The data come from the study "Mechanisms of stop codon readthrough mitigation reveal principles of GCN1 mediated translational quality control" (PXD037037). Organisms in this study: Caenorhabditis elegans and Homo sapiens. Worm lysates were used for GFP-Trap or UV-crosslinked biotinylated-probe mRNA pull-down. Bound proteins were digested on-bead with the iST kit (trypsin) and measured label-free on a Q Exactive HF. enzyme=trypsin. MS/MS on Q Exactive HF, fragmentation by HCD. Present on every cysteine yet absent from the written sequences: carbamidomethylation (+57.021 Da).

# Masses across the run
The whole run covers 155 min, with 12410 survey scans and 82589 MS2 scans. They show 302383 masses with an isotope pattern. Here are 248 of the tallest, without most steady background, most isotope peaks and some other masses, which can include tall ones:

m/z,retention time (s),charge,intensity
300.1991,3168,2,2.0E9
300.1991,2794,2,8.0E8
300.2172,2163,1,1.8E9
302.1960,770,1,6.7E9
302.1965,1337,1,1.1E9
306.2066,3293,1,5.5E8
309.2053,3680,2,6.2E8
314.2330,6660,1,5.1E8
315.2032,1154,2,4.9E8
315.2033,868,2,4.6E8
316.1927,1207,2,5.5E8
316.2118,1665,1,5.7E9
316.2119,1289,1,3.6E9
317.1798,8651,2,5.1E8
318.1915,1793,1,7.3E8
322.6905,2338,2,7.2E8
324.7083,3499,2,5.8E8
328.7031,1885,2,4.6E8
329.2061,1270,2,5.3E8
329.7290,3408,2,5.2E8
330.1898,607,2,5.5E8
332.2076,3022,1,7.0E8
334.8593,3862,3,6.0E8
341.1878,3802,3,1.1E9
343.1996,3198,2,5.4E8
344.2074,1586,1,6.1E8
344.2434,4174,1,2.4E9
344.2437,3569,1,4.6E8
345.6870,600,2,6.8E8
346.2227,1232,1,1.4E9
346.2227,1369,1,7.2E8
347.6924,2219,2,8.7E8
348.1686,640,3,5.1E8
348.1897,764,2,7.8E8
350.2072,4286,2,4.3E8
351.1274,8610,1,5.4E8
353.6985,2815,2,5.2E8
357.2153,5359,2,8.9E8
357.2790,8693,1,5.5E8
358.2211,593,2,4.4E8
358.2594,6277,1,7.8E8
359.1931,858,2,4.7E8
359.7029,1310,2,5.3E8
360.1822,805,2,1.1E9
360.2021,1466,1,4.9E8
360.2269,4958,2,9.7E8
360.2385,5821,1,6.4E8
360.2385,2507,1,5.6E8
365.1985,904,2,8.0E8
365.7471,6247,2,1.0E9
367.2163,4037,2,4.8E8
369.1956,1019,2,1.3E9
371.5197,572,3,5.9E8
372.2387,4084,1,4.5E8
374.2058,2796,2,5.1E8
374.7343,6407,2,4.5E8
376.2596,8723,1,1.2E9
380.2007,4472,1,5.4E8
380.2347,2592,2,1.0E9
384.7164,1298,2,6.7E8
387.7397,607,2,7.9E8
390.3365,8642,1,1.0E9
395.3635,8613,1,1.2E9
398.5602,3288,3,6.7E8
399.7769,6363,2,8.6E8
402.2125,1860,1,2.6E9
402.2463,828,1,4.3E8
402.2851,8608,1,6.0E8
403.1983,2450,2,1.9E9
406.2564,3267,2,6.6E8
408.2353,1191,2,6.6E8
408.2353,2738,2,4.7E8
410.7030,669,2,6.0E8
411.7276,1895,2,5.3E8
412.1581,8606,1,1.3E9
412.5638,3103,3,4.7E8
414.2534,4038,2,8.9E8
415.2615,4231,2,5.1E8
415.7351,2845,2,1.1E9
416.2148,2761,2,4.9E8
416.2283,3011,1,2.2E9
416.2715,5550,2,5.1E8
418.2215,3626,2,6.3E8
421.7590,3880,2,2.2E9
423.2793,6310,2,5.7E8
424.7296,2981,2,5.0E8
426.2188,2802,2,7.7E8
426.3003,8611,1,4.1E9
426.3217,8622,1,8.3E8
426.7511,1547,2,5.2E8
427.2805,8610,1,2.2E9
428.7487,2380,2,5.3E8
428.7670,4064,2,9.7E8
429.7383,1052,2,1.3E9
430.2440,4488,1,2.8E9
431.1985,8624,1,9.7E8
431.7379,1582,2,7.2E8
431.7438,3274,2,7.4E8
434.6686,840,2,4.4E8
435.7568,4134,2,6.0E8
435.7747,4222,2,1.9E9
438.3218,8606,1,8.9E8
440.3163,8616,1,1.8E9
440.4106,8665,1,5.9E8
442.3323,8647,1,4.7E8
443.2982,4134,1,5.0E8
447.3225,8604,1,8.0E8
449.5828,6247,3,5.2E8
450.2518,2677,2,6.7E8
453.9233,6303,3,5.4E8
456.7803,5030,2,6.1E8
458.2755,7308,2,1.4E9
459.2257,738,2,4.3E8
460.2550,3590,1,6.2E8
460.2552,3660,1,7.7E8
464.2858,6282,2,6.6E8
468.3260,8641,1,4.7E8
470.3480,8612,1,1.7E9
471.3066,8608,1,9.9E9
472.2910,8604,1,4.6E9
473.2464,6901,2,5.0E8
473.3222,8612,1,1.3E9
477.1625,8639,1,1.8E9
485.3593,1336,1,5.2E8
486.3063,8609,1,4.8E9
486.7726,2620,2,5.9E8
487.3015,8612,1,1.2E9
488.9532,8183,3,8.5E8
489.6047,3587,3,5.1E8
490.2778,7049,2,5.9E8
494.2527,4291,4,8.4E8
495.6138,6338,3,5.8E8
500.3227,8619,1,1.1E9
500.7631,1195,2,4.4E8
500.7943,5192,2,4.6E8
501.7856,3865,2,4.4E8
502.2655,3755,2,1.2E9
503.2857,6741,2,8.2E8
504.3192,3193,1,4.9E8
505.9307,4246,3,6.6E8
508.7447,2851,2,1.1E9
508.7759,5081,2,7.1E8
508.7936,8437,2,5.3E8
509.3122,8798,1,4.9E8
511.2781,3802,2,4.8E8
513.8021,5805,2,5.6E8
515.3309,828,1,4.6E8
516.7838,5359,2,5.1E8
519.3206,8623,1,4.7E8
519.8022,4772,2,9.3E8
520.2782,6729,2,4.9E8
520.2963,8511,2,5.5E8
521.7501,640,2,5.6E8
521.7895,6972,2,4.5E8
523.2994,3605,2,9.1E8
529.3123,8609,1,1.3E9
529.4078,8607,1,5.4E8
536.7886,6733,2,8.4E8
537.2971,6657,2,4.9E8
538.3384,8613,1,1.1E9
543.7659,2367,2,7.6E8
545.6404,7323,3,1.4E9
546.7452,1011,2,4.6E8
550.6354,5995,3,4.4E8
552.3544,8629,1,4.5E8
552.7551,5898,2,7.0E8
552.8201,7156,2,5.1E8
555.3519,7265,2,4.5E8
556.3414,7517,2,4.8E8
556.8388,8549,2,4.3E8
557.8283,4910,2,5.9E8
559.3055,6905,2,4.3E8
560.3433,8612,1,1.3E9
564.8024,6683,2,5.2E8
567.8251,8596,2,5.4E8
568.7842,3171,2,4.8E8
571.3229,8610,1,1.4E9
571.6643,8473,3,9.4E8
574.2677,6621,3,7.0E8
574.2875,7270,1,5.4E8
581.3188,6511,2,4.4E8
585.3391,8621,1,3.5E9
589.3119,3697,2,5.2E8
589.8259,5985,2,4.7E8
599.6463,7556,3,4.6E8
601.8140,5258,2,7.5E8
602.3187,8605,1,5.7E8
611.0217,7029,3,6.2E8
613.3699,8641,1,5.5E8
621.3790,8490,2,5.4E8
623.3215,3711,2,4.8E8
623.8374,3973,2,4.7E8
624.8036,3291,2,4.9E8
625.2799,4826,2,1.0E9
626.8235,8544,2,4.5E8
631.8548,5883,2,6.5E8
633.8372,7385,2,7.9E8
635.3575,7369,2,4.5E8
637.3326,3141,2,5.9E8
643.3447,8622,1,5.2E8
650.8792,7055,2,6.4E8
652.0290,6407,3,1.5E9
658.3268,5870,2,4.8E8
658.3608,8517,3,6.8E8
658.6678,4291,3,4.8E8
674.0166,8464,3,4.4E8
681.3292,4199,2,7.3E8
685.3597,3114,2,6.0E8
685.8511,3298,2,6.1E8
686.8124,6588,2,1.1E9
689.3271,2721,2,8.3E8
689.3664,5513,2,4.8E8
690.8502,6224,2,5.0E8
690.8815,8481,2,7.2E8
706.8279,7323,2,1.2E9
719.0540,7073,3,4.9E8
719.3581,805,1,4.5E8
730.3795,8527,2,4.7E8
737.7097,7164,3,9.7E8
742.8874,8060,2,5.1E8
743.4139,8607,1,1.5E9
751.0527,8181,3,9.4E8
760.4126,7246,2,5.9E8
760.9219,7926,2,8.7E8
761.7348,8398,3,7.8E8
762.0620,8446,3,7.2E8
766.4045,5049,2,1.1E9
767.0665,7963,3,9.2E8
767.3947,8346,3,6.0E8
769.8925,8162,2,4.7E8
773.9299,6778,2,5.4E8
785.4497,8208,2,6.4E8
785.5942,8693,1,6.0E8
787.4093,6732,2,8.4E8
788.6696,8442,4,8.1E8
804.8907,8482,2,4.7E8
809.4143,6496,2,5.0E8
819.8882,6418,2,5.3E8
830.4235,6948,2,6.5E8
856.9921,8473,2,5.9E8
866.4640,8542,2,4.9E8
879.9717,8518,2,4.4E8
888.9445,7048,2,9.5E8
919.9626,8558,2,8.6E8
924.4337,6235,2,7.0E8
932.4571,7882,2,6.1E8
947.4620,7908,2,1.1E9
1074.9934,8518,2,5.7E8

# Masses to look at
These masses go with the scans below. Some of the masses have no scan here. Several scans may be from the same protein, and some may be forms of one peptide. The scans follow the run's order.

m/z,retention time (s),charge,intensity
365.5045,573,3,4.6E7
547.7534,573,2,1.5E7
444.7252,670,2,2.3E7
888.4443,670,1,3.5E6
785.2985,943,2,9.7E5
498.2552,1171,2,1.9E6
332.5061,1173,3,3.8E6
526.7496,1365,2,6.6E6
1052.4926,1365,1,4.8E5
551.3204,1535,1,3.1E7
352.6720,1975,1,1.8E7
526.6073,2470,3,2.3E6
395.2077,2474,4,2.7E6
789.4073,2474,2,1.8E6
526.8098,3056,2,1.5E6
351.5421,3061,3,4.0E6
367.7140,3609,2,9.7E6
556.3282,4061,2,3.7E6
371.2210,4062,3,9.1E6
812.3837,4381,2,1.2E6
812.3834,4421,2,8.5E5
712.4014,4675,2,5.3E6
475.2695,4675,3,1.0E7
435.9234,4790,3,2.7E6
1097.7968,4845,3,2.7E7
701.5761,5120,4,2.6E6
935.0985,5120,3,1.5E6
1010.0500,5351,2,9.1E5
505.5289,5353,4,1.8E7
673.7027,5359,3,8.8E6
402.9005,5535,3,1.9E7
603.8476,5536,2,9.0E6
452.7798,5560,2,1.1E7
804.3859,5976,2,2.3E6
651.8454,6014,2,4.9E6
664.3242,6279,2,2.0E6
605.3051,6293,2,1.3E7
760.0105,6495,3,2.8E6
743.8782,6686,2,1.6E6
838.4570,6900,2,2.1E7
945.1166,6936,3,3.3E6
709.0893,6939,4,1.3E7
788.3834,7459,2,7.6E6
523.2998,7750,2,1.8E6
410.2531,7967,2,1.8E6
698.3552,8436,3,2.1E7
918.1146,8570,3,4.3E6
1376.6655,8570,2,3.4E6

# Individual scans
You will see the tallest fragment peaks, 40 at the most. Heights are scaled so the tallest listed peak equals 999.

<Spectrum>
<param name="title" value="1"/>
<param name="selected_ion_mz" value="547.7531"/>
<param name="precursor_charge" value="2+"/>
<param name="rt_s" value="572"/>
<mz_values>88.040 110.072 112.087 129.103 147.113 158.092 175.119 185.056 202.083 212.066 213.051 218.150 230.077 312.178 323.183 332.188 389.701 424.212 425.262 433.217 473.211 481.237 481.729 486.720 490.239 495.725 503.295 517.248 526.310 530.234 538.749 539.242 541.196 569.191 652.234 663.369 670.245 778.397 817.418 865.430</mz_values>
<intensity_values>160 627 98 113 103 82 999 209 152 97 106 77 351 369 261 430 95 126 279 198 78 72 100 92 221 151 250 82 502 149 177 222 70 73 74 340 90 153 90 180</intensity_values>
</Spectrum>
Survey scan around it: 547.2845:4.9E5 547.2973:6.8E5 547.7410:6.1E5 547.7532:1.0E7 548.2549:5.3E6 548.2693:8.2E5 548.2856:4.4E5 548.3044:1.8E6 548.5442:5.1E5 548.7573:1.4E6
Leading candidate: DNSDHTIHR
ID confidence: 99%
Peak assignments: a1 = 88.040 | H immonium = 110.072 | R-NH3 immonium = 112.087 | y1-NH3 = 158.092 | y1 = 175.119 | a2 = 202.083 | b2-H2O = 212.066 | b2-NH3 = 213.051 | b2 = 230.077 | y2 = 312.178 | y5-H2O++ = 323.183 | y5++ = 332.188 | y6++ = 389.701 | y7-H2O++ = 424.212 | y3 = 425.262 | y7++ = 433.217 | y8-H2O++ = 481.237 | y8-NH3++ = 481.729 | y8++ = 490.239 | y4 = 526.310 | precursor-H2O++ = 538.749 | precursor-NH3++ = 539.242 | b5 = 569.191 | b6-H2O = 652.234 | y5 = 663.369 | b6 = 670.245 | y6 = 778.397 | y7 = 865.430

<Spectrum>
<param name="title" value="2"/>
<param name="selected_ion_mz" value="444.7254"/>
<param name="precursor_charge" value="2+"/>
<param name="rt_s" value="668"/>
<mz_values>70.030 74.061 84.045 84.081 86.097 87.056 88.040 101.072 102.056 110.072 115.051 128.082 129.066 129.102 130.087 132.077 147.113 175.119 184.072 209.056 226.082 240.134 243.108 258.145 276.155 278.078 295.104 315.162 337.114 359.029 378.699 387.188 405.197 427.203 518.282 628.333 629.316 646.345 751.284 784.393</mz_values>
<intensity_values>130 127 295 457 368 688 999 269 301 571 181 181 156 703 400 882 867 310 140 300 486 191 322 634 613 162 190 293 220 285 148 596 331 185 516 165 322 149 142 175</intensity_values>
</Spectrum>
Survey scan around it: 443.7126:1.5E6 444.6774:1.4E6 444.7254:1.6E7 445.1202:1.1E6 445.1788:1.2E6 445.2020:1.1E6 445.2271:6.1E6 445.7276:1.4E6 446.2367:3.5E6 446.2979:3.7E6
Leading candidate: NQQLEEK
ID confidence: 99%
Peak assignments: E-H2O immonium = 84.045 | K-NH3 immonium = 84.081 | L/I immonium = 86.097 | a1 = 87.056 | Q immonium = 101.072 | E immonium = 102.056 | y1-H2O = 129.102 | y1-NH3 = 130.087 | y1 = 147.113 | b2-NH3 = 226.082 | b2 = 243.108 | y2-H2O = 258.145 | y2 = 276.155 | y5-NH3++ = 315.162 | y6-H2O++ = 378.699 | y3-H2O = 387.188 | y3 = 405.197 | y4 = 518.282 | y5-H2O = 628.333 | y5-NH3 = 629.316 | y5 = 646.345

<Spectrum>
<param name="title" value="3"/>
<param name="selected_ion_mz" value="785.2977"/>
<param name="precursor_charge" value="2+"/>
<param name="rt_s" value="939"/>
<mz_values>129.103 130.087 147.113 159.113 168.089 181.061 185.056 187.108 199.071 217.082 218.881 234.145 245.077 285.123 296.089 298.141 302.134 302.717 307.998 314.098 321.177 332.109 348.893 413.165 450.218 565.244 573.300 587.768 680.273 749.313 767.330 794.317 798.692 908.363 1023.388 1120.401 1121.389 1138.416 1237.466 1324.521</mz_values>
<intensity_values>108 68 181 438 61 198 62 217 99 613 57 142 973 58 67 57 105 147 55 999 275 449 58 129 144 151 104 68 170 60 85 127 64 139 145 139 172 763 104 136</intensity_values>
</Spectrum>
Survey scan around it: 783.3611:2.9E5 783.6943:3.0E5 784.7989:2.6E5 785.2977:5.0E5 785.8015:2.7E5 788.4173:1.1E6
Leading candidate: DESVDDNNDDESSK selected as M+1
ID confidence: 99%
Peak assignments: y1-H2O = 129.103 | y1-NH3 = 130.087 | y1 = 147.113 | SV-CO internal = 159.113 | SV internal = 187.108 | a2 = 217.082 | y2 = 234.145 | b2 = 245.077 | SVD internal = 302.134 | b3-H2O = 314.098 | y3 = 321.177 | b3 = 332.109 | b4-H2O = 413.165 | y4 = 450.218 | y5 = 565.244 | y6 = 680.273 | y7 = 794.317 | y8 = 908.363 | y9 = 1023.388 | y10-H2O = 1120.401 | y10-NH3 = 1121.389 | y10 = 1138.416 | y12 = 1324.521

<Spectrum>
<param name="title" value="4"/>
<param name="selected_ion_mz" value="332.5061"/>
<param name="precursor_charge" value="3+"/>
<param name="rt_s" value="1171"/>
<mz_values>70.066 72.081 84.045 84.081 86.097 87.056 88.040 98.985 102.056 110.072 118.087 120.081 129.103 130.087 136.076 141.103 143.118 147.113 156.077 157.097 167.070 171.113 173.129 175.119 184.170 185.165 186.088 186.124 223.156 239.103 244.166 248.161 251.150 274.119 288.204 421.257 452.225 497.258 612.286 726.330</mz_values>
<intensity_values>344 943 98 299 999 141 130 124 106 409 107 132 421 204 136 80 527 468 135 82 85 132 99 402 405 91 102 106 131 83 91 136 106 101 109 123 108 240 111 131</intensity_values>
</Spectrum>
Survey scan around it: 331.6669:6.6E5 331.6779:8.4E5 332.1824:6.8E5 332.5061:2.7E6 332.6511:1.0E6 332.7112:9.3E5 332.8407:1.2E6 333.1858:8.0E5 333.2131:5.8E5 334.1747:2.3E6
Leading candidate: VGLNDGGAHR
ID confidence: 99%
Peak assignments: V immonium = 72.081 | L/I immonium = 86.097 | N immonium = 87.056 | D immonium = 88.040 | H immonium = 110.072 | a2 = 129.103 | GL-CO internal = 143.118 | b2 = 157.097 | GL internal = 171.113 | y1 = 175.119 | GGA internal = 186.088 | y5 = 497.258 | y6 = 612.286 | y7 = 726.330

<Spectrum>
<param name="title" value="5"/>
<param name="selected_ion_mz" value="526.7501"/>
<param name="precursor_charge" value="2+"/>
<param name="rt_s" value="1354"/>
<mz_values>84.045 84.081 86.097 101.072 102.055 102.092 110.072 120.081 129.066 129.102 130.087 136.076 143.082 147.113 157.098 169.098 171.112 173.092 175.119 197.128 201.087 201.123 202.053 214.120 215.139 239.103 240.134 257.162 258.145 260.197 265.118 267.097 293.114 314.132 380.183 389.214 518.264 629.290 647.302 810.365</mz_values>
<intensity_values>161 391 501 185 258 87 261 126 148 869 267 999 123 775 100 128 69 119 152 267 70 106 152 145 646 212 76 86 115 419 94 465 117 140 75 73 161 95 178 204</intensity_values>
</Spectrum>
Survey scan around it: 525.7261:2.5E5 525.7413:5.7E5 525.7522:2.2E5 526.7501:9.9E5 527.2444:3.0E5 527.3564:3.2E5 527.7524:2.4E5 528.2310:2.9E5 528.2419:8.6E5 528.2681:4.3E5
Leading candidate: EIYEENQK
ID confidence: 99%
Peak assignments: E-H2O immonium = 84.045 | K-NH3 immonium = 84.081 | L/I immonium = 86.097 | Q immonium = 101.072 | a1 = 102.055 | y1-H2O = 129.102 | y1-NH3 = 130.087 | Y immonium = 136.076 | y1 = 147.113 | a2 = 215.139 | y2-H2O = 257.162 | y2-NH3 = 258.145 | YE-CO internal = 265.118 | YE internal = 293.114 | y3 = 389.214 | y4 = 518.264 | y5-H2O = 629.290 | y5 = 647.302 | y6 = 810.365

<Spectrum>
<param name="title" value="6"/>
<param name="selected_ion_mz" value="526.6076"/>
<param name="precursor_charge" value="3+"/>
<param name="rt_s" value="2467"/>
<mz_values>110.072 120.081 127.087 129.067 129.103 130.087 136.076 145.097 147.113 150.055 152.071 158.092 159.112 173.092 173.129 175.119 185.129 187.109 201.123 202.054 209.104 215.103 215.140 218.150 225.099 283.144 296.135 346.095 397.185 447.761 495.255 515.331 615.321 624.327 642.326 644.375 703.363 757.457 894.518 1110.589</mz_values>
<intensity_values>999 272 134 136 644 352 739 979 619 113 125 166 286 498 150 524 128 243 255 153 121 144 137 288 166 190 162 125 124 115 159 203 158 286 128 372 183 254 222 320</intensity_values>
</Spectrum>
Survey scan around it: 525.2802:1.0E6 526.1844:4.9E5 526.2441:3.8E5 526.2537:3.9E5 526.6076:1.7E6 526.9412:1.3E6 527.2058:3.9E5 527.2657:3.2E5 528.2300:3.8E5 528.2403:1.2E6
Leading candidate: TASAHSEHLEQVIR
ID confidence: 99%
Peak assignments: H immonium = 110.072 | a2 = 145.097 | y1-NH3 = 158.092 | b2 = 173.092 | y1 = 175.119 | AH internal = 209.104 | HS internal = 225.099 | SAH internal = 296.135 | y7++ = 447.761 | y4 = 515.331 | y10-H2O++ = 615.321 | y10++ = 624.327 | y5 = 644.375 | y12++ = 703.363 | y6 = 757.457 | y7 = 894.518 | y9 = 1110.589

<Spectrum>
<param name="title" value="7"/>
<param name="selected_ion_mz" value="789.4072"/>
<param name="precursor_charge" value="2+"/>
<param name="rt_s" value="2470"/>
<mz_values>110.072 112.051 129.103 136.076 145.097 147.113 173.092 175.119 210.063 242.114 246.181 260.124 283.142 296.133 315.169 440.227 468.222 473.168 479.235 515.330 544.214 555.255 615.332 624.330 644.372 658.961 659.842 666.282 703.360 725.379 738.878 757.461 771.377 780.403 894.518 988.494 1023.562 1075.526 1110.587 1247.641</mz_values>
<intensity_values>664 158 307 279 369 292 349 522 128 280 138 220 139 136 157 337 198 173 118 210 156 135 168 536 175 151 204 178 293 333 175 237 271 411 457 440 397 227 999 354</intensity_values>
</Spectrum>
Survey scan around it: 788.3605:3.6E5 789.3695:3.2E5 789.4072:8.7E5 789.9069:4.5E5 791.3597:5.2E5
The same neutral mass as scan 6, in a different charge state and at about the same time. Shared peaks include that scan's y1, y4, y5, y6, y7, y9, y10++ and y12++.
Leading candidate: TASAHSEHLEQVIR
ID confidence: 99%
Peak assignments: H immonium = 110.072 | a2 = 145.097 | b2 = 173.092 | y1 = 175.119 | b3-H2O = 242.114 | b3 = 260.124 | SAH internal = 296.133 | a5 = 440.227 | b5 = 468.222 | y4 = 515.330 | b6 = 555.255 | y10-H2O++ = 615.332 | y10++ = 624.330 | y5 = 644.372 | y11++ = 659.842 | b7-H2O = 666.282 | y12++ = 703.360 | y13++ = 738.878 | y6 = 757.461 | precursor-H2O++ = 780.403 | y7 = 894.518 | y8 = 1023.562 | y9 = 1110.587 | y10 = 1247.641

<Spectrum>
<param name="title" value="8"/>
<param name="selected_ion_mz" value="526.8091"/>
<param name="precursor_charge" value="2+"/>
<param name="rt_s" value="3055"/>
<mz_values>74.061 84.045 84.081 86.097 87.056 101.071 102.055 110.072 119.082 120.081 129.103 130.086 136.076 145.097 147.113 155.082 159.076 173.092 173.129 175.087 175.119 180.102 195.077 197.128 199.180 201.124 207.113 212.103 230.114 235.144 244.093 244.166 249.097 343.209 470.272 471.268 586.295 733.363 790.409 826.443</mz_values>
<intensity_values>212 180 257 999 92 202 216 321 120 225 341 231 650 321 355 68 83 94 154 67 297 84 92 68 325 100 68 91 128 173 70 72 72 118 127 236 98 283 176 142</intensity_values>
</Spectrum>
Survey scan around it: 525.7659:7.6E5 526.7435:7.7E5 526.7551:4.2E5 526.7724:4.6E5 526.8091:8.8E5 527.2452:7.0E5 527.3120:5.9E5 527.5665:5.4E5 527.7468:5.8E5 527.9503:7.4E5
Leading candidate: LLNEIHSVK
ID confidence: 90%
Peak assignments: E-H2O immonium = 84.045 | K-NH3 immonium = 84.081 | L/I immonium = 86.097 | N immonium = 87.056 | E immonium = 102.055 | H immonium = 110.072 | y1-H2O = 129.103 | y1-NH3 = 130.086 | y1 = 147.113 | a2 = 199.180 | y4 = 470.272 | b7-NH3 = 790.409 | y7 = 826.443

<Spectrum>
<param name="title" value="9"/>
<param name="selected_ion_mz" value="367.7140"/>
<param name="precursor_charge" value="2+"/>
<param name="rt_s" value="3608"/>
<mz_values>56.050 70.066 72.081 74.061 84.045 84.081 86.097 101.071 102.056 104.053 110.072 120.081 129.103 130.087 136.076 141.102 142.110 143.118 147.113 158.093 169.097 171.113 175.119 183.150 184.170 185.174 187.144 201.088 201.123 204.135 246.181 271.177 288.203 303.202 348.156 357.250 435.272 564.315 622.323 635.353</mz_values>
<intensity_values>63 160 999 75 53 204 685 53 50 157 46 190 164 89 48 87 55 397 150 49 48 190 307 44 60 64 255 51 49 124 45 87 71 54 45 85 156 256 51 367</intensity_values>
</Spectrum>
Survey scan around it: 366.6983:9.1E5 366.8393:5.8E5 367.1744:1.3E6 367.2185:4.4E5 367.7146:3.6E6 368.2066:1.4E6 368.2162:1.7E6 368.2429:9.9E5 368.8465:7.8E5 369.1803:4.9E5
Leading candidate: VAVFNGK
ID confidence: 65%
Peak assignments: V immonium = 72.081 | K-NH3 immonium = 84.081 | F immonium = 120.081 | y1-H2O = 129.103 | y1-NH3 = 130.087 | a2 = 143.118 | y1 = 147.113 | b2 = 171.113 | y2 = 204.135 | y5 = 564.315 | y6 = 635.353

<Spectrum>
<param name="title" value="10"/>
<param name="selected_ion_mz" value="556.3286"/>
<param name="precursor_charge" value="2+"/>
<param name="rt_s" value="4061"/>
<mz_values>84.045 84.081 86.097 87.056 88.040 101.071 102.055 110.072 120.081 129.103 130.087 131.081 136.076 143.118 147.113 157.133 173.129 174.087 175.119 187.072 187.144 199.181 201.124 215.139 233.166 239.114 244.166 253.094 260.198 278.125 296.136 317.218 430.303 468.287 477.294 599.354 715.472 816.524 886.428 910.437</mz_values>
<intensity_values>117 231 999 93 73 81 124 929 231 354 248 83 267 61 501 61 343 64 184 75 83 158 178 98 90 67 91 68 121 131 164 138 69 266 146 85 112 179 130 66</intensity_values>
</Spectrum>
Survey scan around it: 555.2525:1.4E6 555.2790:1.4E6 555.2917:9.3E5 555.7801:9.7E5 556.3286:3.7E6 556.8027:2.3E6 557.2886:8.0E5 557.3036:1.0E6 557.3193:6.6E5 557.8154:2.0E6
Leading candidate: SAHTATLLGLK
ID confidence: 99%
Peak assignments: K-NH3 immonium = 84.081 | L/I immonium = 86.097 | H immonium = 110.072 | y1-H2O = 129.103 | y1-NH3 = 130.087 | a2 = 131.081 | y1 = 147.113 | TL-CO internal = 187.144 | TL internal = 215.139 | HT internal = 239.114 | y2 = 260.198 | b3-H2O = 278.125 | b3 = 296.136 | y3 = 317.218 | y4 = 430.303 | y9-H2O++ = 468.287 | y9++ = 477.294 | y7 = 715.472 | y8 = 816.524

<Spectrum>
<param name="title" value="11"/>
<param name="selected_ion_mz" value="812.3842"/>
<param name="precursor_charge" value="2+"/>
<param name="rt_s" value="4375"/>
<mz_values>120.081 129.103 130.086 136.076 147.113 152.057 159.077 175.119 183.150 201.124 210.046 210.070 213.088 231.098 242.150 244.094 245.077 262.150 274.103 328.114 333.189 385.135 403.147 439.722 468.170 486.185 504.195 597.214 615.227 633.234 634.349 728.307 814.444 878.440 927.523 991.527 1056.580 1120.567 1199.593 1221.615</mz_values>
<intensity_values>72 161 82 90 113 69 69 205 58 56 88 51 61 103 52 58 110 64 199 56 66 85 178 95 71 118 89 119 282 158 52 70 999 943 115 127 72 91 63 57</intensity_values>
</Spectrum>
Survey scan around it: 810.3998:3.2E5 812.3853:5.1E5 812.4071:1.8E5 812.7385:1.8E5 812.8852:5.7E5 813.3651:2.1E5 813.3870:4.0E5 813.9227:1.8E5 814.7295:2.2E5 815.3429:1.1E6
Leading candidate: TGDETEIPM[Oxidation]STLASR
ID confidence: 99%
Peak assignments: b2 = 159.077 | y1 = 175.119 | ET-H2O internal = 213.088 | ET internal = 231.098 | DE internal = 245.077 | y2 = 262.150 | b3 = 274.103 | y3 = 333.189 | b4-H2O = 385.135 | b4 = 403.147 | y8++ = 439.722 | b5-H2O = 486.185 | b5 = 504.195 | b6-H2O = 615.227 | b6 = 633.234 | y6 = 634.349 | b7-H2O = 728.307 | y8-CH4SO = 814.444 | y8 = 878.440 | y9-CH4SO = 927.523 | y9 = 991.527 | y10 = 1120.567 | y11 = 1221.615

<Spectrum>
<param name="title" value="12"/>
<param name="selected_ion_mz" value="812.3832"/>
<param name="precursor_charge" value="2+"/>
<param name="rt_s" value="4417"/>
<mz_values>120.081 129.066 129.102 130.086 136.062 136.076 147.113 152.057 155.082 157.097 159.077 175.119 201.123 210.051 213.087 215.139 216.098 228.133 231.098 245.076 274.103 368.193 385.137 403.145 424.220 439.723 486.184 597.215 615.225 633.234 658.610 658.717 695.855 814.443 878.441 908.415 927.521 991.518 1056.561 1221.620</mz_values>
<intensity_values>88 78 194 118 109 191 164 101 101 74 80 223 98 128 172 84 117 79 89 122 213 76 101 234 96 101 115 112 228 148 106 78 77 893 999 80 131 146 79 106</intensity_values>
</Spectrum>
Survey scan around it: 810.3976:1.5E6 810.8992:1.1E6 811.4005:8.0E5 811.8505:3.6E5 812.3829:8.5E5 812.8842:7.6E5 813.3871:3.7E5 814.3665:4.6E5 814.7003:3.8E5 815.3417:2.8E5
Same precursor as scan 11. Shared peaks include scan 11's b3, b4, b6, y1, y8, y8++, y9 and y11.
Leading candidate: TGDETEIPM[Oxidation]STLASR
ID confidence: 90%
Peak assignments: b2 = 159.077 | y1 = 175.119 | ET-H2O internal = 213.087 | TL internal = 215.139 | ET internal = 231.098 | DE internal = 245.076 | b3 = 274.103 | b4-H2O = 385.137 | b4 = 403.145 | y8++ = 439.723 | b5-H2O = 486.184 | b6-H2O = 615.225 | b6 = 633.234 | y8-CH4SO = 814.443 | y8 = 878.441 | y9-CH4SO = 927.521 | y9 = 991.518 | y10-CH4SO = 1056.561 | y11 = 1221.620

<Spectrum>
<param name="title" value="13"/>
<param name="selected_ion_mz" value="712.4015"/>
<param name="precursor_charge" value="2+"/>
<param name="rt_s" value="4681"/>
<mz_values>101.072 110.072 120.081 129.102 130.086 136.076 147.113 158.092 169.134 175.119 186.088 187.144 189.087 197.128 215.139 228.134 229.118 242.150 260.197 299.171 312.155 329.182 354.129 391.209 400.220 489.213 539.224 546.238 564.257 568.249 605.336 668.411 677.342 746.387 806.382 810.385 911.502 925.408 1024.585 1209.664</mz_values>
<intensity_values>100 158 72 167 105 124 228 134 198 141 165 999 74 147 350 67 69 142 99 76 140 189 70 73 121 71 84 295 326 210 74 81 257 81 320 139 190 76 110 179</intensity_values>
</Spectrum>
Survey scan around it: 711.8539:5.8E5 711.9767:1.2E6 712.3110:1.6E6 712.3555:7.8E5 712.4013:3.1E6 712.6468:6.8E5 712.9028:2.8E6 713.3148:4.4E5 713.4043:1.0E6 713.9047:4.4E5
Leading candidate: TINAINEHASILK
ID confidence: 99%
Peak assignments: H immonium = 110.072 | y1-H2O = 129.102 | y1-NH3 = 130.086 | y1 = 147.113 | NA-CO internal = 158.092 | NA internal = 186.088 | a2 = 187.144 | b2-H2O = 197.128 | b2 = 215.139 | IN internal = 228.134 | y2 = 260.197 | INA internal = 299.171 | b3-NH3 = 312.155 | b3 = 329.182 | b4 = 400.220 | y11++ = 605.336 | y6 = 668.411 | y8 = 911.502 | y9 = 1024.585 | y11 = 1209.664

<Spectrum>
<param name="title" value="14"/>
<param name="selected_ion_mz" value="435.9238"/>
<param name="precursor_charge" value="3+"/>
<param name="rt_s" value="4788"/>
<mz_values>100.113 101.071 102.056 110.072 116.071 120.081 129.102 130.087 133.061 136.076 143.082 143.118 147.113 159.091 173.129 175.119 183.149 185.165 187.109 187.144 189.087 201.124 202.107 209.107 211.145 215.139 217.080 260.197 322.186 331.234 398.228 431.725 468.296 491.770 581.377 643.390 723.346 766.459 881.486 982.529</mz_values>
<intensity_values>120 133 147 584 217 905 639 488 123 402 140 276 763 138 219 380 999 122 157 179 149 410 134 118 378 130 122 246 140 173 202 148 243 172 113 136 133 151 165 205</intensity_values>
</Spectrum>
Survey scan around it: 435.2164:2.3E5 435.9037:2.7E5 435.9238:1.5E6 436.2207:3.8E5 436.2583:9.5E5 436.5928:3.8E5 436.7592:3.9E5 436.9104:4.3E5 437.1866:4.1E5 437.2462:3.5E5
Leading candidate: IPLTN[Deamidated]GQIHAIK
ID confidence: 99%
Peak assignments: Q immonium = 101.071 | H immonium = 110.072 | y1-H2O = 129.102 | y1-NH3 = 130.087 | y1 = 147.113 | a2 = 183.149 | LT-CO internal = 187.144 | TN[Deamidated]-CO internal = 189.087 | b2 = 211.145 | LT internal = 215.139 | TN[Deamidated] internal = 217.080 | y2 = 260.197 | IHA internal = 322.186 | y3 = 331.234 | y11+++ = 398.228 | y4 = 468.296 | y9++ = 491.770 | y5 = 581.377 | y7 = 766.459 | y8 = 881.486 | y9 = 982.529

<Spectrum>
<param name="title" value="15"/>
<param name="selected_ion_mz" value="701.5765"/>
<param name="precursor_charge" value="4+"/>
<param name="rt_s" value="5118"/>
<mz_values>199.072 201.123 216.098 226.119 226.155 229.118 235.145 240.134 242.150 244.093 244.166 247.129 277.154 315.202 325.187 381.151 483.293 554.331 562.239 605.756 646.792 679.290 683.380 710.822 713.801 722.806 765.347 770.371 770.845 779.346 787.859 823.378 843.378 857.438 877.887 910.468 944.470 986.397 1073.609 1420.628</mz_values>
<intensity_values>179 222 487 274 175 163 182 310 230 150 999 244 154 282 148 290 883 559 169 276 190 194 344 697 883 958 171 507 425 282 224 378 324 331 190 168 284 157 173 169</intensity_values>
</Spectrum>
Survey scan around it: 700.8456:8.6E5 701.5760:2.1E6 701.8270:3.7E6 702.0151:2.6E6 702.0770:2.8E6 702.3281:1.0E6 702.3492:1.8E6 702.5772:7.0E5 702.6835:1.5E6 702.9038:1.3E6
Leading candidate: NEHYQQWHSFSLQSSSSSEAPAAPK
ID confidence: 99%
Peak assignments: SL internal = 201.123 | a2 = 216.098 | y2-H2O = 226.155 | APA internal = 240.134 | y5++ = 242.150 | b2 = 244.093 | y2 = 244.166 | y3 = 315.202 | b3 = 381.151 | y5 = 483.293 | y6 = 554.331 | b8++ = 562.239 | b9++ = 605.756 | b10++ = 679.290 | b11-H2O++ = 713.801 | b11++ = 722.806 | b12++ = 779.346 | b13++ = 843.378 | y9 = 857.438 | b14-H2O++ = 877.887 | y10 = 944.470

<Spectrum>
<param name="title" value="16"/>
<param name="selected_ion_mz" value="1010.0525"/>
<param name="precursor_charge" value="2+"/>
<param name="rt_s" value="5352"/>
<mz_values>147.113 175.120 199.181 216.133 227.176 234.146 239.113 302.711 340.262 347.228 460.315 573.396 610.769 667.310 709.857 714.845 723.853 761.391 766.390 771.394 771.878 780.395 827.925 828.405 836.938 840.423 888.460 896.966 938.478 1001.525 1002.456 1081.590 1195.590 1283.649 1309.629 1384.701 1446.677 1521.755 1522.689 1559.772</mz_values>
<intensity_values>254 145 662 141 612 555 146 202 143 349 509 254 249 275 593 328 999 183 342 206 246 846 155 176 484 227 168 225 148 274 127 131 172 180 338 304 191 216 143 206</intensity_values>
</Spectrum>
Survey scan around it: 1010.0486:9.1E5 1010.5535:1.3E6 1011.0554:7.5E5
Leading candidate: LILGTHTSDEQNHLLISK
ID confidence: 99%
Peak assignments: y1 = 147.113 | a2 = 199.181 | y2-H2O = 216.133 | b2 = 227.176 | y2 = 234.146 | TH internal = 239.113 | b3 = 340.262 | y3 = 347.228 | y4 = 460.315 | y5 = 573.396 | b13-H2O++ = 714.845 | b13++ = 723.853 | y13++ = 761.391 | b14-H2O++ = 771.394 | b14-NH3++ = 771.878 | b14++ = 780.395 | b15-H2O++ = 827.925 | b15++ = 836.938 | y15++ = 840.423 | y16-NH3++ = 888.460 | y16++ = 896.966 | b9 = 938.478 | precursor-NH3++ = 1001.525 | y9 = 1081.590 | b11 = 1195.590 | y11 = 1283.649 | b12 = 1309.629 | y12 = 1384.701 | b13 = 1446.677 | y13 = 1521.755 | b14 = 1559.772

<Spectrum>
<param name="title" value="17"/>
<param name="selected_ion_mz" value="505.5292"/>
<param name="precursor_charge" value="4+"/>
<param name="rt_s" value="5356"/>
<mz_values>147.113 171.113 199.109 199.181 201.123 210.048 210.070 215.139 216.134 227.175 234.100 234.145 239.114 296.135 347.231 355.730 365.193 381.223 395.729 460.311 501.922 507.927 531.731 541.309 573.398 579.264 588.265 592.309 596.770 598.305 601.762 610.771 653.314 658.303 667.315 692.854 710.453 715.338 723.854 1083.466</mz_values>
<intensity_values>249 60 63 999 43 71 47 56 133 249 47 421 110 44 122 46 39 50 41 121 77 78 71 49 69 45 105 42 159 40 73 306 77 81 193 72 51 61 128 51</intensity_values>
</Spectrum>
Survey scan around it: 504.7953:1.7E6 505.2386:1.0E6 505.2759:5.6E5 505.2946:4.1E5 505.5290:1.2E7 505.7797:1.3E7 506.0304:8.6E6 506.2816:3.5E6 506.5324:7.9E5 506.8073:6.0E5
The same neutral mass as scan 16, at another charge and at about the same time. Shared peaks include scan 16's b2, b13++, y1, y2, y3, y4 and y5.
Leading candidate: LILGTHTSDEQNHLLISK
ID confidence: 99%
Peak assignments: y1 = 147.113 | LG internal = 171.113 | a2 = 199.181 | IS internal = 201.123 | y2-H2O = 216.134 | b2 = 227.175 | y2 = 234.145 | TH internal = 239.114 | GTH internal = 296.135 | y3 = 347.231 | y6++ = 355.730 | NHL internal = 365.193 | y4 = 460.311 | y13+++ = 507.927 | y9++ = 541.309 | y5 = 573.398 | b11++ = 598.305 | y12++ = 692.854 | y6 = 710.453 | b13-NH3++ = 715.338 | b13++ = 723.854

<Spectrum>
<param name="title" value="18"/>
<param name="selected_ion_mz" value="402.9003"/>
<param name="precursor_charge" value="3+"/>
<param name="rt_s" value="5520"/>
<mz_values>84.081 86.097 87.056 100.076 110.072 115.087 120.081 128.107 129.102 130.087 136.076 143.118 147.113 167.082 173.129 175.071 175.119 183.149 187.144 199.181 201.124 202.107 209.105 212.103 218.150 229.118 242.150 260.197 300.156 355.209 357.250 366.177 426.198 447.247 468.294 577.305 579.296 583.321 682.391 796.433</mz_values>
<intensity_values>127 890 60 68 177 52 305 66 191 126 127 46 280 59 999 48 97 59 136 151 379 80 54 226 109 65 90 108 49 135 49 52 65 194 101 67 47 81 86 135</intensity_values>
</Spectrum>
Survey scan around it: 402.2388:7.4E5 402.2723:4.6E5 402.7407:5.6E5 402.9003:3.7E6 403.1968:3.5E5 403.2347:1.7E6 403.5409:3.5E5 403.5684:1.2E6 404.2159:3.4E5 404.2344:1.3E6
Leading candidate: SILPNVDIHAK
ID confidence: 99%
Peak assignments: K-NH3 immonium = 84.081 | L/I immonium = 86.097 | N immonium = 87.056 | H immonium = 110.072 | y1-H2O = 129.102 | y1-NH3 = 130.087 | y1 = 147.113 | a2 = 173.129 | b2 = 201.124 | HA internal = 209.105 | PN internal = 212.103 | y2 = 218.150 | DI internal = 229.118 | y3 = 355.209 | DIH internal = 366.177 | PNVD internal = 426.198 | y8++ = 447.247 | y4 = 468.294 | y5 = 583.321 | y6 = 682.391 | y7 = 796.433

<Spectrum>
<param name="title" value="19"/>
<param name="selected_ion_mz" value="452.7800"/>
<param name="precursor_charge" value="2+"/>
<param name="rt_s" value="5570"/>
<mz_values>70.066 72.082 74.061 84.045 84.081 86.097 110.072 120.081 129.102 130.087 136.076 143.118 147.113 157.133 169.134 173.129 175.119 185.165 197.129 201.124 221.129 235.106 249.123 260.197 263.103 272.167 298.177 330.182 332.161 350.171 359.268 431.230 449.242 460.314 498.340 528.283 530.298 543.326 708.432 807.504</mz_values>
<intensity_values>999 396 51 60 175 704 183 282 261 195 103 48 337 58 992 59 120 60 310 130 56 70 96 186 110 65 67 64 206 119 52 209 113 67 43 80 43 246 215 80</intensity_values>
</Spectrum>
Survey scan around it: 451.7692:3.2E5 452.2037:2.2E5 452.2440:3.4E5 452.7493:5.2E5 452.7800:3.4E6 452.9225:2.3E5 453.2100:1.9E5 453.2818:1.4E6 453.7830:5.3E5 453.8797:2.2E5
Leading candidate: PVTFTVIK
ID confidence: 99%
Peak assignments: P immonium = 70.066 | V immonium = 72.082 | T immonium = 74.061 | K-NH3 immonium = 84.081 | L/I immonium = 86.097 | F immonium = 120.081 | y1-H2O = 129.102 | y1-NH3 = 130.087 | y1 = 147.113 | a2 = 169.134 | VT-CO internal = 173.129 | b2 = 197.129 | VT internal = 201.124 | TF-CO internal = 221.129 | TF internal = 249.123 | y2 = 260.197 | b3 = 298.177 | TFT-H2O internal = 332.161 | TFT internal = 350.171 | y3 = 359.268 | VTFT internal = 449.242 | y4 = 460.314 | b5-H2O = 528.283 | y6 = 708.432 | y7 = 807.504

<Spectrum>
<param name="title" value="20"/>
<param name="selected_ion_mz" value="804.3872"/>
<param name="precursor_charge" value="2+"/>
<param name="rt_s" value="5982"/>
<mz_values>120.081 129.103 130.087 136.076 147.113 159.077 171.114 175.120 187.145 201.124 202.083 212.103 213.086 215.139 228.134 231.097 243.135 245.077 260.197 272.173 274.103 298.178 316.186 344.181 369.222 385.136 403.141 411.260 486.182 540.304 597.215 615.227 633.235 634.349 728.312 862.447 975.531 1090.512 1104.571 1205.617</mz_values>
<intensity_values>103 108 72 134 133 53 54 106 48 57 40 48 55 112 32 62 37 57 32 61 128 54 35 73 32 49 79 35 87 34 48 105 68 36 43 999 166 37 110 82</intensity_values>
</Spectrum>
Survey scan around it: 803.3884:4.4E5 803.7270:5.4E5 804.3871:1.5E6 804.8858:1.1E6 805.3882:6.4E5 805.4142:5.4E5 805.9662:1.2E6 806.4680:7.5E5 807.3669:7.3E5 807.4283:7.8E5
Relative to scan 12, this peptide measures about 15.99 Da lighter. Recurring here: scan 12's b2, b3, b4, b6 and y1. Shifted by that mass: scan 12's y8 to 862.447, y9 to 975.531, y11 to 1205.617.
Leading candidate: TGDETEIPMSTLASR
ID confidence: 99%
Peak assignments: b2 = 159.077 | y1 = 175.120 | TL-CO internal = 187.145 | ET-H2O internal = 213.086 | TL internal = 215.139 | ET internal = 231.097 | EI internal = 243.135 | DE internal = 245.077 | b3 = 274.103 | TEI internal = 344.181 | b4-H2O = 385.136 | b4 = 403.141 | b5-H2O = 486.182 | b6-H2O = 615.227 | b6 = 633.235 | y6 = 634.349 | b7-H2O = 728.312 | y8 = 862.447 | y9 = 975.531 | y10 = 1104.571 | y11 = 1205.617

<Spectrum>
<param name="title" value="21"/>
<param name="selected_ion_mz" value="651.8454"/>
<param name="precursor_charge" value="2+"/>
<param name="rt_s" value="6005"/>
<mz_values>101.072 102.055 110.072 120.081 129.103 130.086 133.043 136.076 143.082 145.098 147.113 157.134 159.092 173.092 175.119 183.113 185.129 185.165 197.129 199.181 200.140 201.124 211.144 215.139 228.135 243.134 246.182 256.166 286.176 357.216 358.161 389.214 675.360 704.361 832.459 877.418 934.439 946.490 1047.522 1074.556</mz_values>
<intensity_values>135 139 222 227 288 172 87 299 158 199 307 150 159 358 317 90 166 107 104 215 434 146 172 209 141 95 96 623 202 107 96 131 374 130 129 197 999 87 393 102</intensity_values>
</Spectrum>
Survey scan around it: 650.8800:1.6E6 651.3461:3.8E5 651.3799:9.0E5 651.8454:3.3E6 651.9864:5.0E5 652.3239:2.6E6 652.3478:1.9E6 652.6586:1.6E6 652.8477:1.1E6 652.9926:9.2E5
Leading candidate: AAIIGSDGSVWAR
ID confidence: 99%
Peak assignments: b2 = 143.082 | W immonium = 159.092 | y1 = 175.119 | b3 = 256.166 | y6 = 675.360 | y8 = 877.418 | y9 = 934.439 | y10 = 1047.522

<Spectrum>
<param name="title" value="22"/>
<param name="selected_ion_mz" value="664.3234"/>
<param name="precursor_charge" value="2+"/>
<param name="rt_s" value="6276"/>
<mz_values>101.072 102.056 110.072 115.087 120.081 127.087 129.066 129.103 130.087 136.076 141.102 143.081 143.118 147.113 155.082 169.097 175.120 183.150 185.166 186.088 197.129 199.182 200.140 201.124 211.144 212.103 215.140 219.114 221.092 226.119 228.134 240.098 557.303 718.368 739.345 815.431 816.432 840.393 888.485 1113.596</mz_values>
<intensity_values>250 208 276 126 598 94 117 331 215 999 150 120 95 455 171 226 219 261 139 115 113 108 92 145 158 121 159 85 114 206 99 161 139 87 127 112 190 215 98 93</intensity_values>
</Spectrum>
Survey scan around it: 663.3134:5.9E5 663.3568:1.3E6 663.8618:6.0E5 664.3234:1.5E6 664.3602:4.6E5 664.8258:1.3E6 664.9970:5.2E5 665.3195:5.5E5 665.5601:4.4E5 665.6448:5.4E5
Leading candidate: YGGPLTFNAMEK
ID confidence: 90%
Peak assignments: E immonium = 102.056 | F immonium = 120.081 | y1-H2O = 129.103 | y1-NH3 = 130.087 | Y immonium = 136.076 | y1 = 147.113 | GGP internal = 212.103 | b2 = 221.092 | b7-H2O = 718.368 | y6 = 739.345 | y7 = 840.393

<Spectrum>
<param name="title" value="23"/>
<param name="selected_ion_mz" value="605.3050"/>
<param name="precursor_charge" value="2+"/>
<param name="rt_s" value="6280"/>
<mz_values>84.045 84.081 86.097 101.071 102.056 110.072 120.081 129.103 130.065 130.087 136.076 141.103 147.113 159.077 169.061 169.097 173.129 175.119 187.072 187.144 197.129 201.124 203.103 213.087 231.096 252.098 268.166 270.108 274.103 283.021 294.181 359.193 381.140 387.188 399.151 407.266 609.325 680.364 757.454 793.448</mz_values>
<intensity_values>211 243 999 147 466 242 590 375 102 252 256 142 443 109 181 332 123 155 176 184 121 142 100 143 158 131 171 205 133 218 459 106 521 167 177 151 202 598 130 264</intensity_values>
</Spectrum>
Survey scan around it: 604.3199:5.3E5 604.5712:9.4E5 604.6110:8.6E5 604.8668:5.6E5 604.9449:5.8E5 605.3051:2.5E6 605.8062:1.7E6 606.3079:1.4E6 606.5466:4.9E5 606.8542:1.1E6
Leading candidate: EGTEIASDIFK
ID confidence: 99%
Peak assignments: E-H2O immonium = 84.045 | K-NH3 immonium = 84.081 | L/I immonium = 86.097 | a1 = 102.056 | F immonium = 120.081 | y1-H2O = 129.103 | y1-NH3 = 130.087 | y1 = 147.113 | a2 = 159.077 | b2-H2O = 169.061 | b2 = 187.072 | TE-CO internal = 203.103 | TE-H2O internal = 213.087 | TE internal = 231.096 | b3-H2O = 270.108 | ASD internal = 274.103 | y2 = 294.181 | IASD internal = 387.188 | b4-H2O = 399.151 | y3 = 407.266 | y5 = 609.325 | y6 = 680.364 | y7 = 793.448

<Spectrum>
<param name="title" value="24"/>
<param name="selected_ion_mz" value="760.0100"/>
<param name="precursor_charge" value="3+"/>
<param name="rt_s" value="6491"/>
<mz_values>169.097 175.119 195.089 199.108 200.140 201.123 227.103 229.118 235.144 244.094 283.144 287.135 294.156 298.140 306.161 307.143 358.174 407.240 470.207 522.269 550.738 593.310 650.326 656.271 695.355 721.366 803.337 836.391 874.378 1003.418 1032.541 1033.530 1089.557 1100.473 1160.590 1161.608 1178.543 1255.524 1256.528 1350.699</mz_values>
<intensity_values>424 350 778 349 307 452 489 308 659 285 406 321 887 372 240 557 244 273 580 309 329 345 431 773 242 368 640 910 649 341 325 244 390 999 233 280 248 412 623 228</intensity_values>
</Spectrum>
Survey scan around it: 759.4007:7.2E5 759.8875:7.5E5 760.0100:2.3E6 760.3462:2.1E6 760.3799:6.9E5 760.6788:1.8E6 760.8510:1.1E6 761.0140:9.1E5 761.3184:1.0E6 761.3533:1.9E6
Leading candidate: GHVLDAGADLNDPEAFGEYCK
ID confidence: 99%
Peak assignments: b2 = 195.089 | PE-CO internal = 199.108 | LD-CO internal = 201.123 | PE internal = 227.103 | LD internal = 229.118 | DAG internal = 244.094 | b3 = 294.156 | PEA internal = 298.140 | y2 = 307.143 | b4 = 407.240 | y3 = 470.207 | b5 = 522.269 | y9++ = 550.738 | b6 = 593.310 | b7 = 650.326 | y5 = 656.271 | b8 = 721.366 | y6 = 803.337 | b9 = 836.391 | y7 = 874.378 | y8 = 1003.418 | y9 = 1100.473 | b12 = 1178.543

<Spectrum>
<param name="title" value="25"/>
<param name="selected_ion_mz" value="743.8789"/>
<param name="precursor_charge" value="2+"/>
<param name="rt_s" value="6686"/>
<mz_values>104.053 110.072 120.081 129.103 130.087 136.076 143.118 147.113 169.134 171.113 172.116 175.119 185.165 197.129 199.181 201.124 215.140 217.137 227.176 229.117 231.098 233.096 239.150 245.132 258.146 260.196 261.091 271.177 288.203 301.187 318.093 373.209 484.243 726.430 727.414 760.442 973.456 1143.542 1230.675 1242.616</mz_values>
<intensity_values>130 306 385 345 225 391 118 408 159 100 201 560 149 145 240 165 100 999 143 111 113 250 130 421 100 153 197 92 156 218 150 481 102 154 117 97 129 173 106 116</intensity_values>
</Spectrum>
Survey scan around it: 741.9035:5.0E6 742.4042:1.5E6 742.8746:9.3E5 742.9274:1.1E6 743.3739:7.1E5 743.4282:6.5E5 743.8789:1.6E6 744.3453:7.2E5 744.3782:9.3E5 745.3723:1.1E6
Leading candidate: MIVGIDDELQPEK
ID confidence: 90%
Peak assignments: M immonium = 104.053 | y1-H2O = 129.103 | y1-NH3 = 130.087 | y1 = 147.113 | a2 = 217.137 | b2 = 245.132 | y2-H2O = 258.146 | y3 = 373.209 | y4-NH3 = 484.243 | y8 = 973.456 | y10 = 1143.542 | y11 = 1242.616

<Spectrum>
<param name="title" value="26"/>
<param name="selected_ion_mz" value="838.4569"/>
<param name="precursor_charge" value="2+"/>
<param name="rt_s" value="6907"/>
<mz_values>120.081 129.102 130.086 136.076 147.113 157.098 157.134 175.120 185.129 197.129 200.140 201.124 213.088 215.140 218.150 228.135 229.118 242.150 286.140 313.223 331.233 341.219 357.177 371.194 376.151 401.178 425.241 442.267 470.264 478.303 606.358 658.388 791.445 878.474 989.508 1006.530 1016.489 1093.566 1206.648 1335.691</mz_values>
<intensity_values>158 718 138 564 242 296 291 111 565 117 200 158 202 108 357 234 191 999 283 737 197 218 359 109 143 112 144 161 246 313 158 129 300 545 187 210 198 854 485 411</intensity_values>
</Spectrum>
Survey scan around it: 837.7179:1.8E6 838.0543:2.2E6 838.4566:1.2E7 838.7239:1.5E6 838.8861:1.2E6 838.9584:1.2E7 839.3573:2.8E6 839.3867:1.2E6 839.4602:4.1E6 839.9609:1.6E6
Leading candidate: LAGVELSQSGQQFLAK
ID confidence: 99%
Peak assignments: F immonium = 120.081 | y1-H2O = 129.102 | y1-NH3 = 130.086 | y1 = 147.113 | GV internal = 157.098 | a2 = 157.134 | b2 = 185.129 | y2-H2O = 200.140 | y2-NH3 = 201.124 | y2 = 218.150 | AGV internal = 228.135 | VE internal = 229.118 | b3 = 242.150 | GVE internal = 286.140 | y3-H2O = 313.223 | y3 = 331.233 | b4 = 341.219 | AGVE internal = 357.177 | QSGQ internal = 401.178 | a5 = 442.267 | b5 = 470.264 | y4 = 478.303 | y5 = 606.358 | y7 = 791.445 | y8 = 878.474 | y9-NH3 = 989.508 | y9 = 1006.530 | y10 = 1093.566 | y11 = 1206.648 | y12 = 1335.691

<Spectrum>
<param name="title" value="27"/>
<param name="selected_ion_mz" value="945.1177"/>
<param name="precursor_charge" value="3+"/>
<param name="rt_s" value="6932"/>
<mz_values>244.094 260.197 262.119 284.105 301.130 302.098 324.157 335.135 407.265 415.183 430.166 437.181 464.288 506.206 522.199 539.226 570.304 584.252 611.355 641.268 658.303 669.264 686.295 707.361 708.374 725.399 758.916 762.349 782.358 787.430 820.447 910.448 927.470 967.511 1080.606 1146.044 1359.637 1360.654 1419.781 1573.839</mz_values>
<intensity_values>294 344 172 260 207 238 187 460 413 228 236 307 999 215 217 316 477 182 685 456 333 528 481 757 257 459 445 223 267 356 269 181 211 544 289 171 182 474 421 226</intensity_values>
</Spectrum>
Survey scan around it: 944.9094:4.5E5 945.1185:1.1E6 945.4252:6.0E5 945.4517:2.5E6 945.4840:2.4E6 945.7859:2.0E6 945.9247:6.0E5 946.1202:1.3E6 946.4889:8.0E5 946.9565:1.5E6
Leading candidate: IGEDQSAEDAEDGPPELLFIHGGHTAK
ID confidence: 90%
Peak assignments: GED internal = 302.098 | PPE internal = 324.157 | b4 = 415.183 | y6 = 570.304 | y7 = 707.361 | y14++ = 758.916 | y15++ = 787.430 | y8 = 820.447 | y9 = 967.511 | y10 = 1080.606 | y22++ = 1146.044 | y13 = 1419.781 | y15 = 1573.839

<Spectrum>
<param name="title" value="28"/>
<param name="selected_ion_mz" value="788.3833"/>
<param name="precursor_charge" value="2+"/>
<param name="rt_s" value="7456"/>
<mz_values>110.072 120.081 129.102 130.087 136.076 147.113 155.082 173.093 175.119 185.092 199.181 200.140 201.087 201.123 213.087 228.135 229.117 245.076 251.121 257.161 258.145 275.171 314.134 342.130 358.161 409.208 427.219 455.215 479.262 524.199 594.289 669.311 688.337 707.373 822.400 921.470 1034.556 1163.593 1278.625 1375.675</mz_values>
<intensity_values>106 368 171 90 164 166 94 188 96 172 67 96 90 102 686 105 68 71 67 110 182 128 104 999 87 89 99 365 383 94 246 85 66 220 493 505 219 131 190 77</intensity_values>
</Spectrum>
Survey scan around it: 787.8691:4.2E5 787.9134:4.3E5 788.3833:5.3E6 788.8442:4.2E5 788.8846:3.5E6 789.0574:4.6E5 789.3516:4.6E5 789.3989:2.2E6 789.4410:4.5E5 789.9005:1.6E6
Leading candidate: EAPDELVDIDGFQK
ID confidence: 99%
Peak assignments: F immonium = 120.081 | y1-H2O = 129.102 | y1-NH3 = 130.087 | y1 = 147.113 | a2 = 173.093 | PD-CO internal = 185.092 | b2 = 201.087 | DI-CO internal = 201.123 | PD internal = 213.087 | DI internal = 229.117 | DE internal = 245.076 | y2-H2O = 257.161 | y2-NH3 = 258.145 | y2 = 275.171 | PDE internal = 342.130 | DEL internal = 358.161 | PDEL internal = 455.215 | y4 = 479.262 | b5-H2O = 524.199 | y5 = 594.289 | PDELVD internal = 669.311 | y12++ = 688.337 | y6 = 707.373 | y7 = 822.400 | y8 = 921.470 | y9 = 1034.556 | y10 = 1163.593 | y11 = 1278.625 | y12 = 1375.675

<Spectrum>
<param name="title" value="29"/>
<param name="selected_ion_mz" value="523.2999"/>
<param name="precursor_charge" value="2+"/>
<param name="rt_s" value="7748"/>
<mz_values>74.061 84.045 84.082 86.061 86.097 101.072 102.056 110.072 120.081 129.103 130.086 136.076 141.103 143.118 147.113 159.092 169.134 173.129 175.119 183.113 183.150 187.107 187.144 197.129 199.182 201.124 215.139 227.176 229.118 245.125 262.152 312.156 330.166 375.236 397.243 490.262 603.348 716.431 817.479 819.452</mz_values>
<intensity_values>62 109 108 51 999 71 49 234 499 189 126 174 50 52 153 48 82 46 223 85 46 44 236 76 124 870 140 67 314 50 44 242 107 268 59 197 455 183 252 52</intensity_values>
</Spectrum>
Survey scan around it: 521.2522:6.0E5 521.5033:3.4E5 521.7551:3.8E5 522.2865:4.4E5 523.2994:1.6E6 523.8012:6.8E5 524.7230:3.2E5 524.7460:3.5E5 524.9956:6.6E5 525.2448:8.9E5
Leading candidate: DLTIIDLSR
ID confidence: 99%
Peak assignments: T immonium = 74.061 | L/I immonium = 86.097 | y1 = 175.119 | LT-CO internal = 187.144 | LT-H2O internal = 197.129 | II-CO internal = 199.182 | a2 = 201.124 | LT internal = 215.139 | II internal = 227.176 | b2 = 229.118 | y2-NH3 = 245.125 | y2 = 262.152 | b3-H2O = 312.156 | b3 = 330.166 | y3 = 375.236 | y4 = 490.262 | y5 = 603.348 | y6 = 716.431 | y7 = 817.479

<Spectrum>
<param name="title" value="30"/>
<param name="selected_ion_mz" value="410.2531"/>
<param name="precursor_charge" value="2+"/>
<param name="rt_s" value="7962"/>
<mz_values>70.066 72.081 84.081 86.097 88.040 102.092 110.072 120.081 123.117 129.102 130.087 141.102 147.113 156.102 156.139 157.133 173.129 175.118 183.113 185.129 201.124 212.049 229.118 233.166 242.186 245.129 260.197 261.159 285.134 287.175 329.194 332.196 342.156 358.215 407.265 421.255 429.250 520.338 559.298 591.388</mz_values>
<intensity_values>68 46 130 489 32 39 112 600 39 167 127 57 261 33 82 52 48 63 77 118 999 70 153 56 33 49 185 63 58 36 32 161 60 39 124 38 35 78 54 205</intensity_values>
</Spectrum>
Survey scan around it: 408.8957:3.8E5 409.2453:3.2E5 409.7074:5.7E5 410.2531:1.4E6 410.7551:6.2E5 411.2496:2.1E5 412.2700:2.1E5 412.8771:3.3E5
Leading candidate: DLALFLK
ID confidence: 65%
Peak assignments: K-NH3 immonium = 84.081 | L/I immonium = 86.097 | a1 = 88.040 | F immonium = 120.081 | y1-H2O = 129.102 | y1-NH3 = 130.087 | y1 = 147.113 | LA-CO internal = 157.133 | LA internal = 185.129 | a2 = 201.124 | b2 = 229.118 | LF-CO internal = 233.166 | y2-H2O = 242.186 | y2 = 260.197 | LF internal = 261.159 | ALF internal = 332.196 | y3 = 407.265 | y5 = 591.388

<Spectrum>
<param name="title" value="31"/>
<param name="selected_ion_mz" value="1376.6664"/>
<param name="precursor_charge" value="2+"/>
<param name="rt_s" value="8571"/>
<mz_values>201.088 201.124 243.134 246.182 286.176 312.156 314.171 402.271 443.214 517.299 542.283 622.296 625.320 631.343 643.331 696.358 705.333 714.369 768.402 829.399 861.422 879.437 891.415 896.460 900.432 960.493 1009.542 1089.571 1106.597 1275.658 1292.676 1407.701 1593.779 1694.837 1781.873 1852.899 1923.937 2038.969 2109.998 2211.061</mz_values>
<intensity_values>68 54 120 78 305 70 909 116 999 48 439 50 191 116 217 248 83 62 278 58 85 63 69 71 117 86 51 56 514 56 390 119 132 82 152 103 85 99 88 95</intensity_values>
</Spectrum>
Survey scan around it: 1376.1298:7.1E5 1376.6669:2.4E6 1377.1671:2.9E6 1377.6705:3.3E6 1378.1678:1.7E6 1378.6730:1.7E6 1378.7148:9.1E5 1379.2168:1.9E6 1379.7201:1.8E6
Leading candidate: [Acetyl]-SAIEVTADAASTWDWPLQHNDGVVK
ID confidence: 99%
Peak assignments: b2 = 201.088 | VT internal = 201.124 | IE internal = 243.134 | y2 = 246.182 | a3 = 286.176 | b3 = 314.171 | y4 = 402.271 | b4 = 443.214 | y5 = 517.299 | b5 = 542.283 | b6-H2O = 625.320 | y6 = 631.343 | b6 = 643.331 | b7-H2O = 696.358 | PLQHND internal = 705.333 | b7 = 714.369 | y7 = 768.402 | b8 = 829.399 | y8-NH3 = 879.437 | y8 = 896.460 | b9 = 900.432 | y9 = 1009.542 | y10-NH3 = 1089.571 | y10 = 1106.597 | y11-NH3 = 1275.658 | y11 = 1292.676 | y12 = 1407.701 | y13 = 1593.779 | y14 = 1694.837 | y15 = 1781.873 | y16 = 1852.899 | y17 = 1923.937 | y18 = 2038.969 | y19 = 2109.998 | y20 = 2211.061

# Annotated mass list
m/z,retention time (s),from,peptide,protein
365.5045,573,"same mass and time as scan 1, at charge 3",DNSDHTIHR,lin-53
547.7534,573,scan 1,DNSDHTIHR,lin-53
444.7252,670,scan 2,NQQLEEK,immt-1
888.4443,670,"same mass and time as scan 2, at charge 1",NQQLEEK,immt-1
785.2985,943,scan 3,DESVDDNNDDESSK selected as M+1,bet-2
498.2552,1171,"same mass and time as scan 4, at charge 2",VGLNDGGAHR,hmg-4
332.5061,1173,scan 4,VGLNDGGAHR,hmg-4
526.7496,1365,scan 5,EIYEENQK,tmem-208
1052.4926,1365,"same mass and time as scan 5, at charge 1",EIYEENQK,tmem-208
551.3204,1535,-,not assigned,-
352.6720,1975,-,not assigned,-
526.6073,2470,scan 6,TASAHSEHLEQVIR,immt-1
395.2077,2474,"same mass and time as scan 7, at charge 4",TASAHSEHLEQVIR,immt-1
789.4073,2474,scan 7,TASAHSEHLEQVIR,immt-1
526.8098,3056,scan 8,LLNEIHSVK,bet-2
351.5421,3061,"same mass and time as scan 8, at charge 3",LLNEIHSVK,bet-2
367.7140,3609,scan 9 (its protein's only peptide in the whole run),VAVFNGK (uncertain),"SLC22A8, if the peptide is right (rests on one peptide)"
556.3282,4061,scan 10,SAHTATLLGLK,pfk-1.1
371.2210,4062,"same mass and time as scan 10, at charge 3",SAHTATLLGLK,pfk-1.1
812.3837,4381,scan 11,TGDETEIPM[Oxidation]STLASR,rom-1
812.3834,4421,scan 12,TGDETEIPM[Oxidation]STLASR,rom-1
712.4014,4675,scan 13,TINAINEHASILK,immt-1
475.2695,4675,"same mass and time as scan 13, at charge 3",TINAINEHASILK,immt-1
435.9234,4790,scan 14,IPLTN[Deamidated]GQIHAIK,rom-1
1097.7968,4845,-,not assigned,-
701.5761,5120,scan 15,NEHYQQWHSFSLQSSSSSEAPAAPK,gyg-2
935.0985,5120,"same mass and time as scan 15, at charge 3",NEHYQQWHSFSLQSSSSSEAPAAPK,gyg-2
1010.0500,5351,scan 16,LILGTHTSDEQNHLLISK,lin-53
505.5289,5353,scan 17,LILGTHTSDEQNHLLISK,lin-53
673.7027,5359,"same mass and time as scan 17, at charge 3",LILGTHTSDEQNHLLISK,lin-53
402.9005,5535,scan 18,SILPNVDIHAK,immt-1
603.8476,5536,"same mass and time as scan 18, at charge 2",SILPNVDIHAK,immt-1
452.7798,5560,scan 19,PVTFTVIK,Mitochondrial import inner membrane translocase subunit Tim21 (O62198)
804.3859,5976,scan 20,TGDETEIPMSTLASR,rom-1
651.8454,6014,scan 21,AAIIGSDGSVWAR,pfn-2
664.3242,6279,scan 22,YGGPLTFNAMEK,hmg-4
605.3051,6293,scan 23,EGTEIASDIFK,pfk-1.1
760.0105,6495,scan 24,GHVLDAGADLNDPEAFGEYCK,tmem-208
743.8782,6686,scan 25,MIVGIDDELQPEK,C07E3.3
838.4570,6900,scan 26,LAGVELSQSGQQFLAK,Mitochondrial import inner membrane translocase subunit Tim21 (O62198)
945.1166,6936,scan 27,IGEDQSAEDAEDGPPELLFIHGGHTAK,lin-53
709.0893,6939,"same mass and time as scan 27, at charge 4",IGEDQSAEDAEDGPPELLFIHGGHTAK,lin-53
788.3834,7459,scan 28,EAPDELVDIDGFQK,rom-1
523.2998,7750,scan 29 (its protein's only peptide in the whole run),DLTIIDLSR,fli-1 (rests on one peptide)
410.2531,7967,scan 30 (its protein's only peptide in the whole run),DLALFLK (uncertain),"smk-1, if the peptide is right (rests on one peptide)"
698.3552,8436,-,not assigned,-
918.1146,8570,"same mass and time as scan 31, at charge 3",[Acetyl]-SAIEVTADAASTWDWPLQHNDGVVK,hsp-12.2
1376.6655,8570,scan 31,[Acetyl]-SAIEVTADAASTWDWPLQHNDGVVK,hsp-12.2

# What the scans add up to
- Scans 1, 16, 17 and 27: 3 peptides of Probable histone-binding protein lin-53 (lin-53, P90916). These scans cover residues 53-79 and 342-368 of its 417 residues.
- Scans 2, 6, 7, 13 and 18: 4 peptides of MICOS complex subunit MIC60-1 (immt-1, Q22505). These scans cover residues 160-166, 188-200, 312-322 and 416-429 of its 679 residues.
- Scans 3 and 8: 2 peptides of Bromo domain-containing protein (bet-2, Q20947). These scans cover residues 443-456 and 563-571 of its 1209 residues.
- Scans 4 and 22: 2 peptides of FACT complex subunit SSRP1-A (hmg-4, P41848). These scans cover residues 63-72 and 399-410 of its 697 residues.
- Scans 5 and 24: 2 peptides of Transmembrane protein 208 (tmem-208, Q21737). These scans cover residues 11-18 and 78-98 of its 169 residues.
- Scans 10 and 23: 2 peptides of ATP-dependent 6-phosphofructokinase 1 (pfk-1.1, Q9TZL8). These scans cover residues 34-44 and 740-750 of its 814 residues.
- Scans 11, 12, 14, 20 and 28: 3 peptides of Rhomboid-related protein 1 (rom-1, Q19821). These scans cover residues 21-35 and 41-66 of its 356 residues.
- Scans 19 and 26: 2 peptides of Mitochondrial import inner membrane translocase subunit Tim21 (CELE_F32A11.1, O62198). These scans cover residues 124-139 and 147-154 of its 319 residues.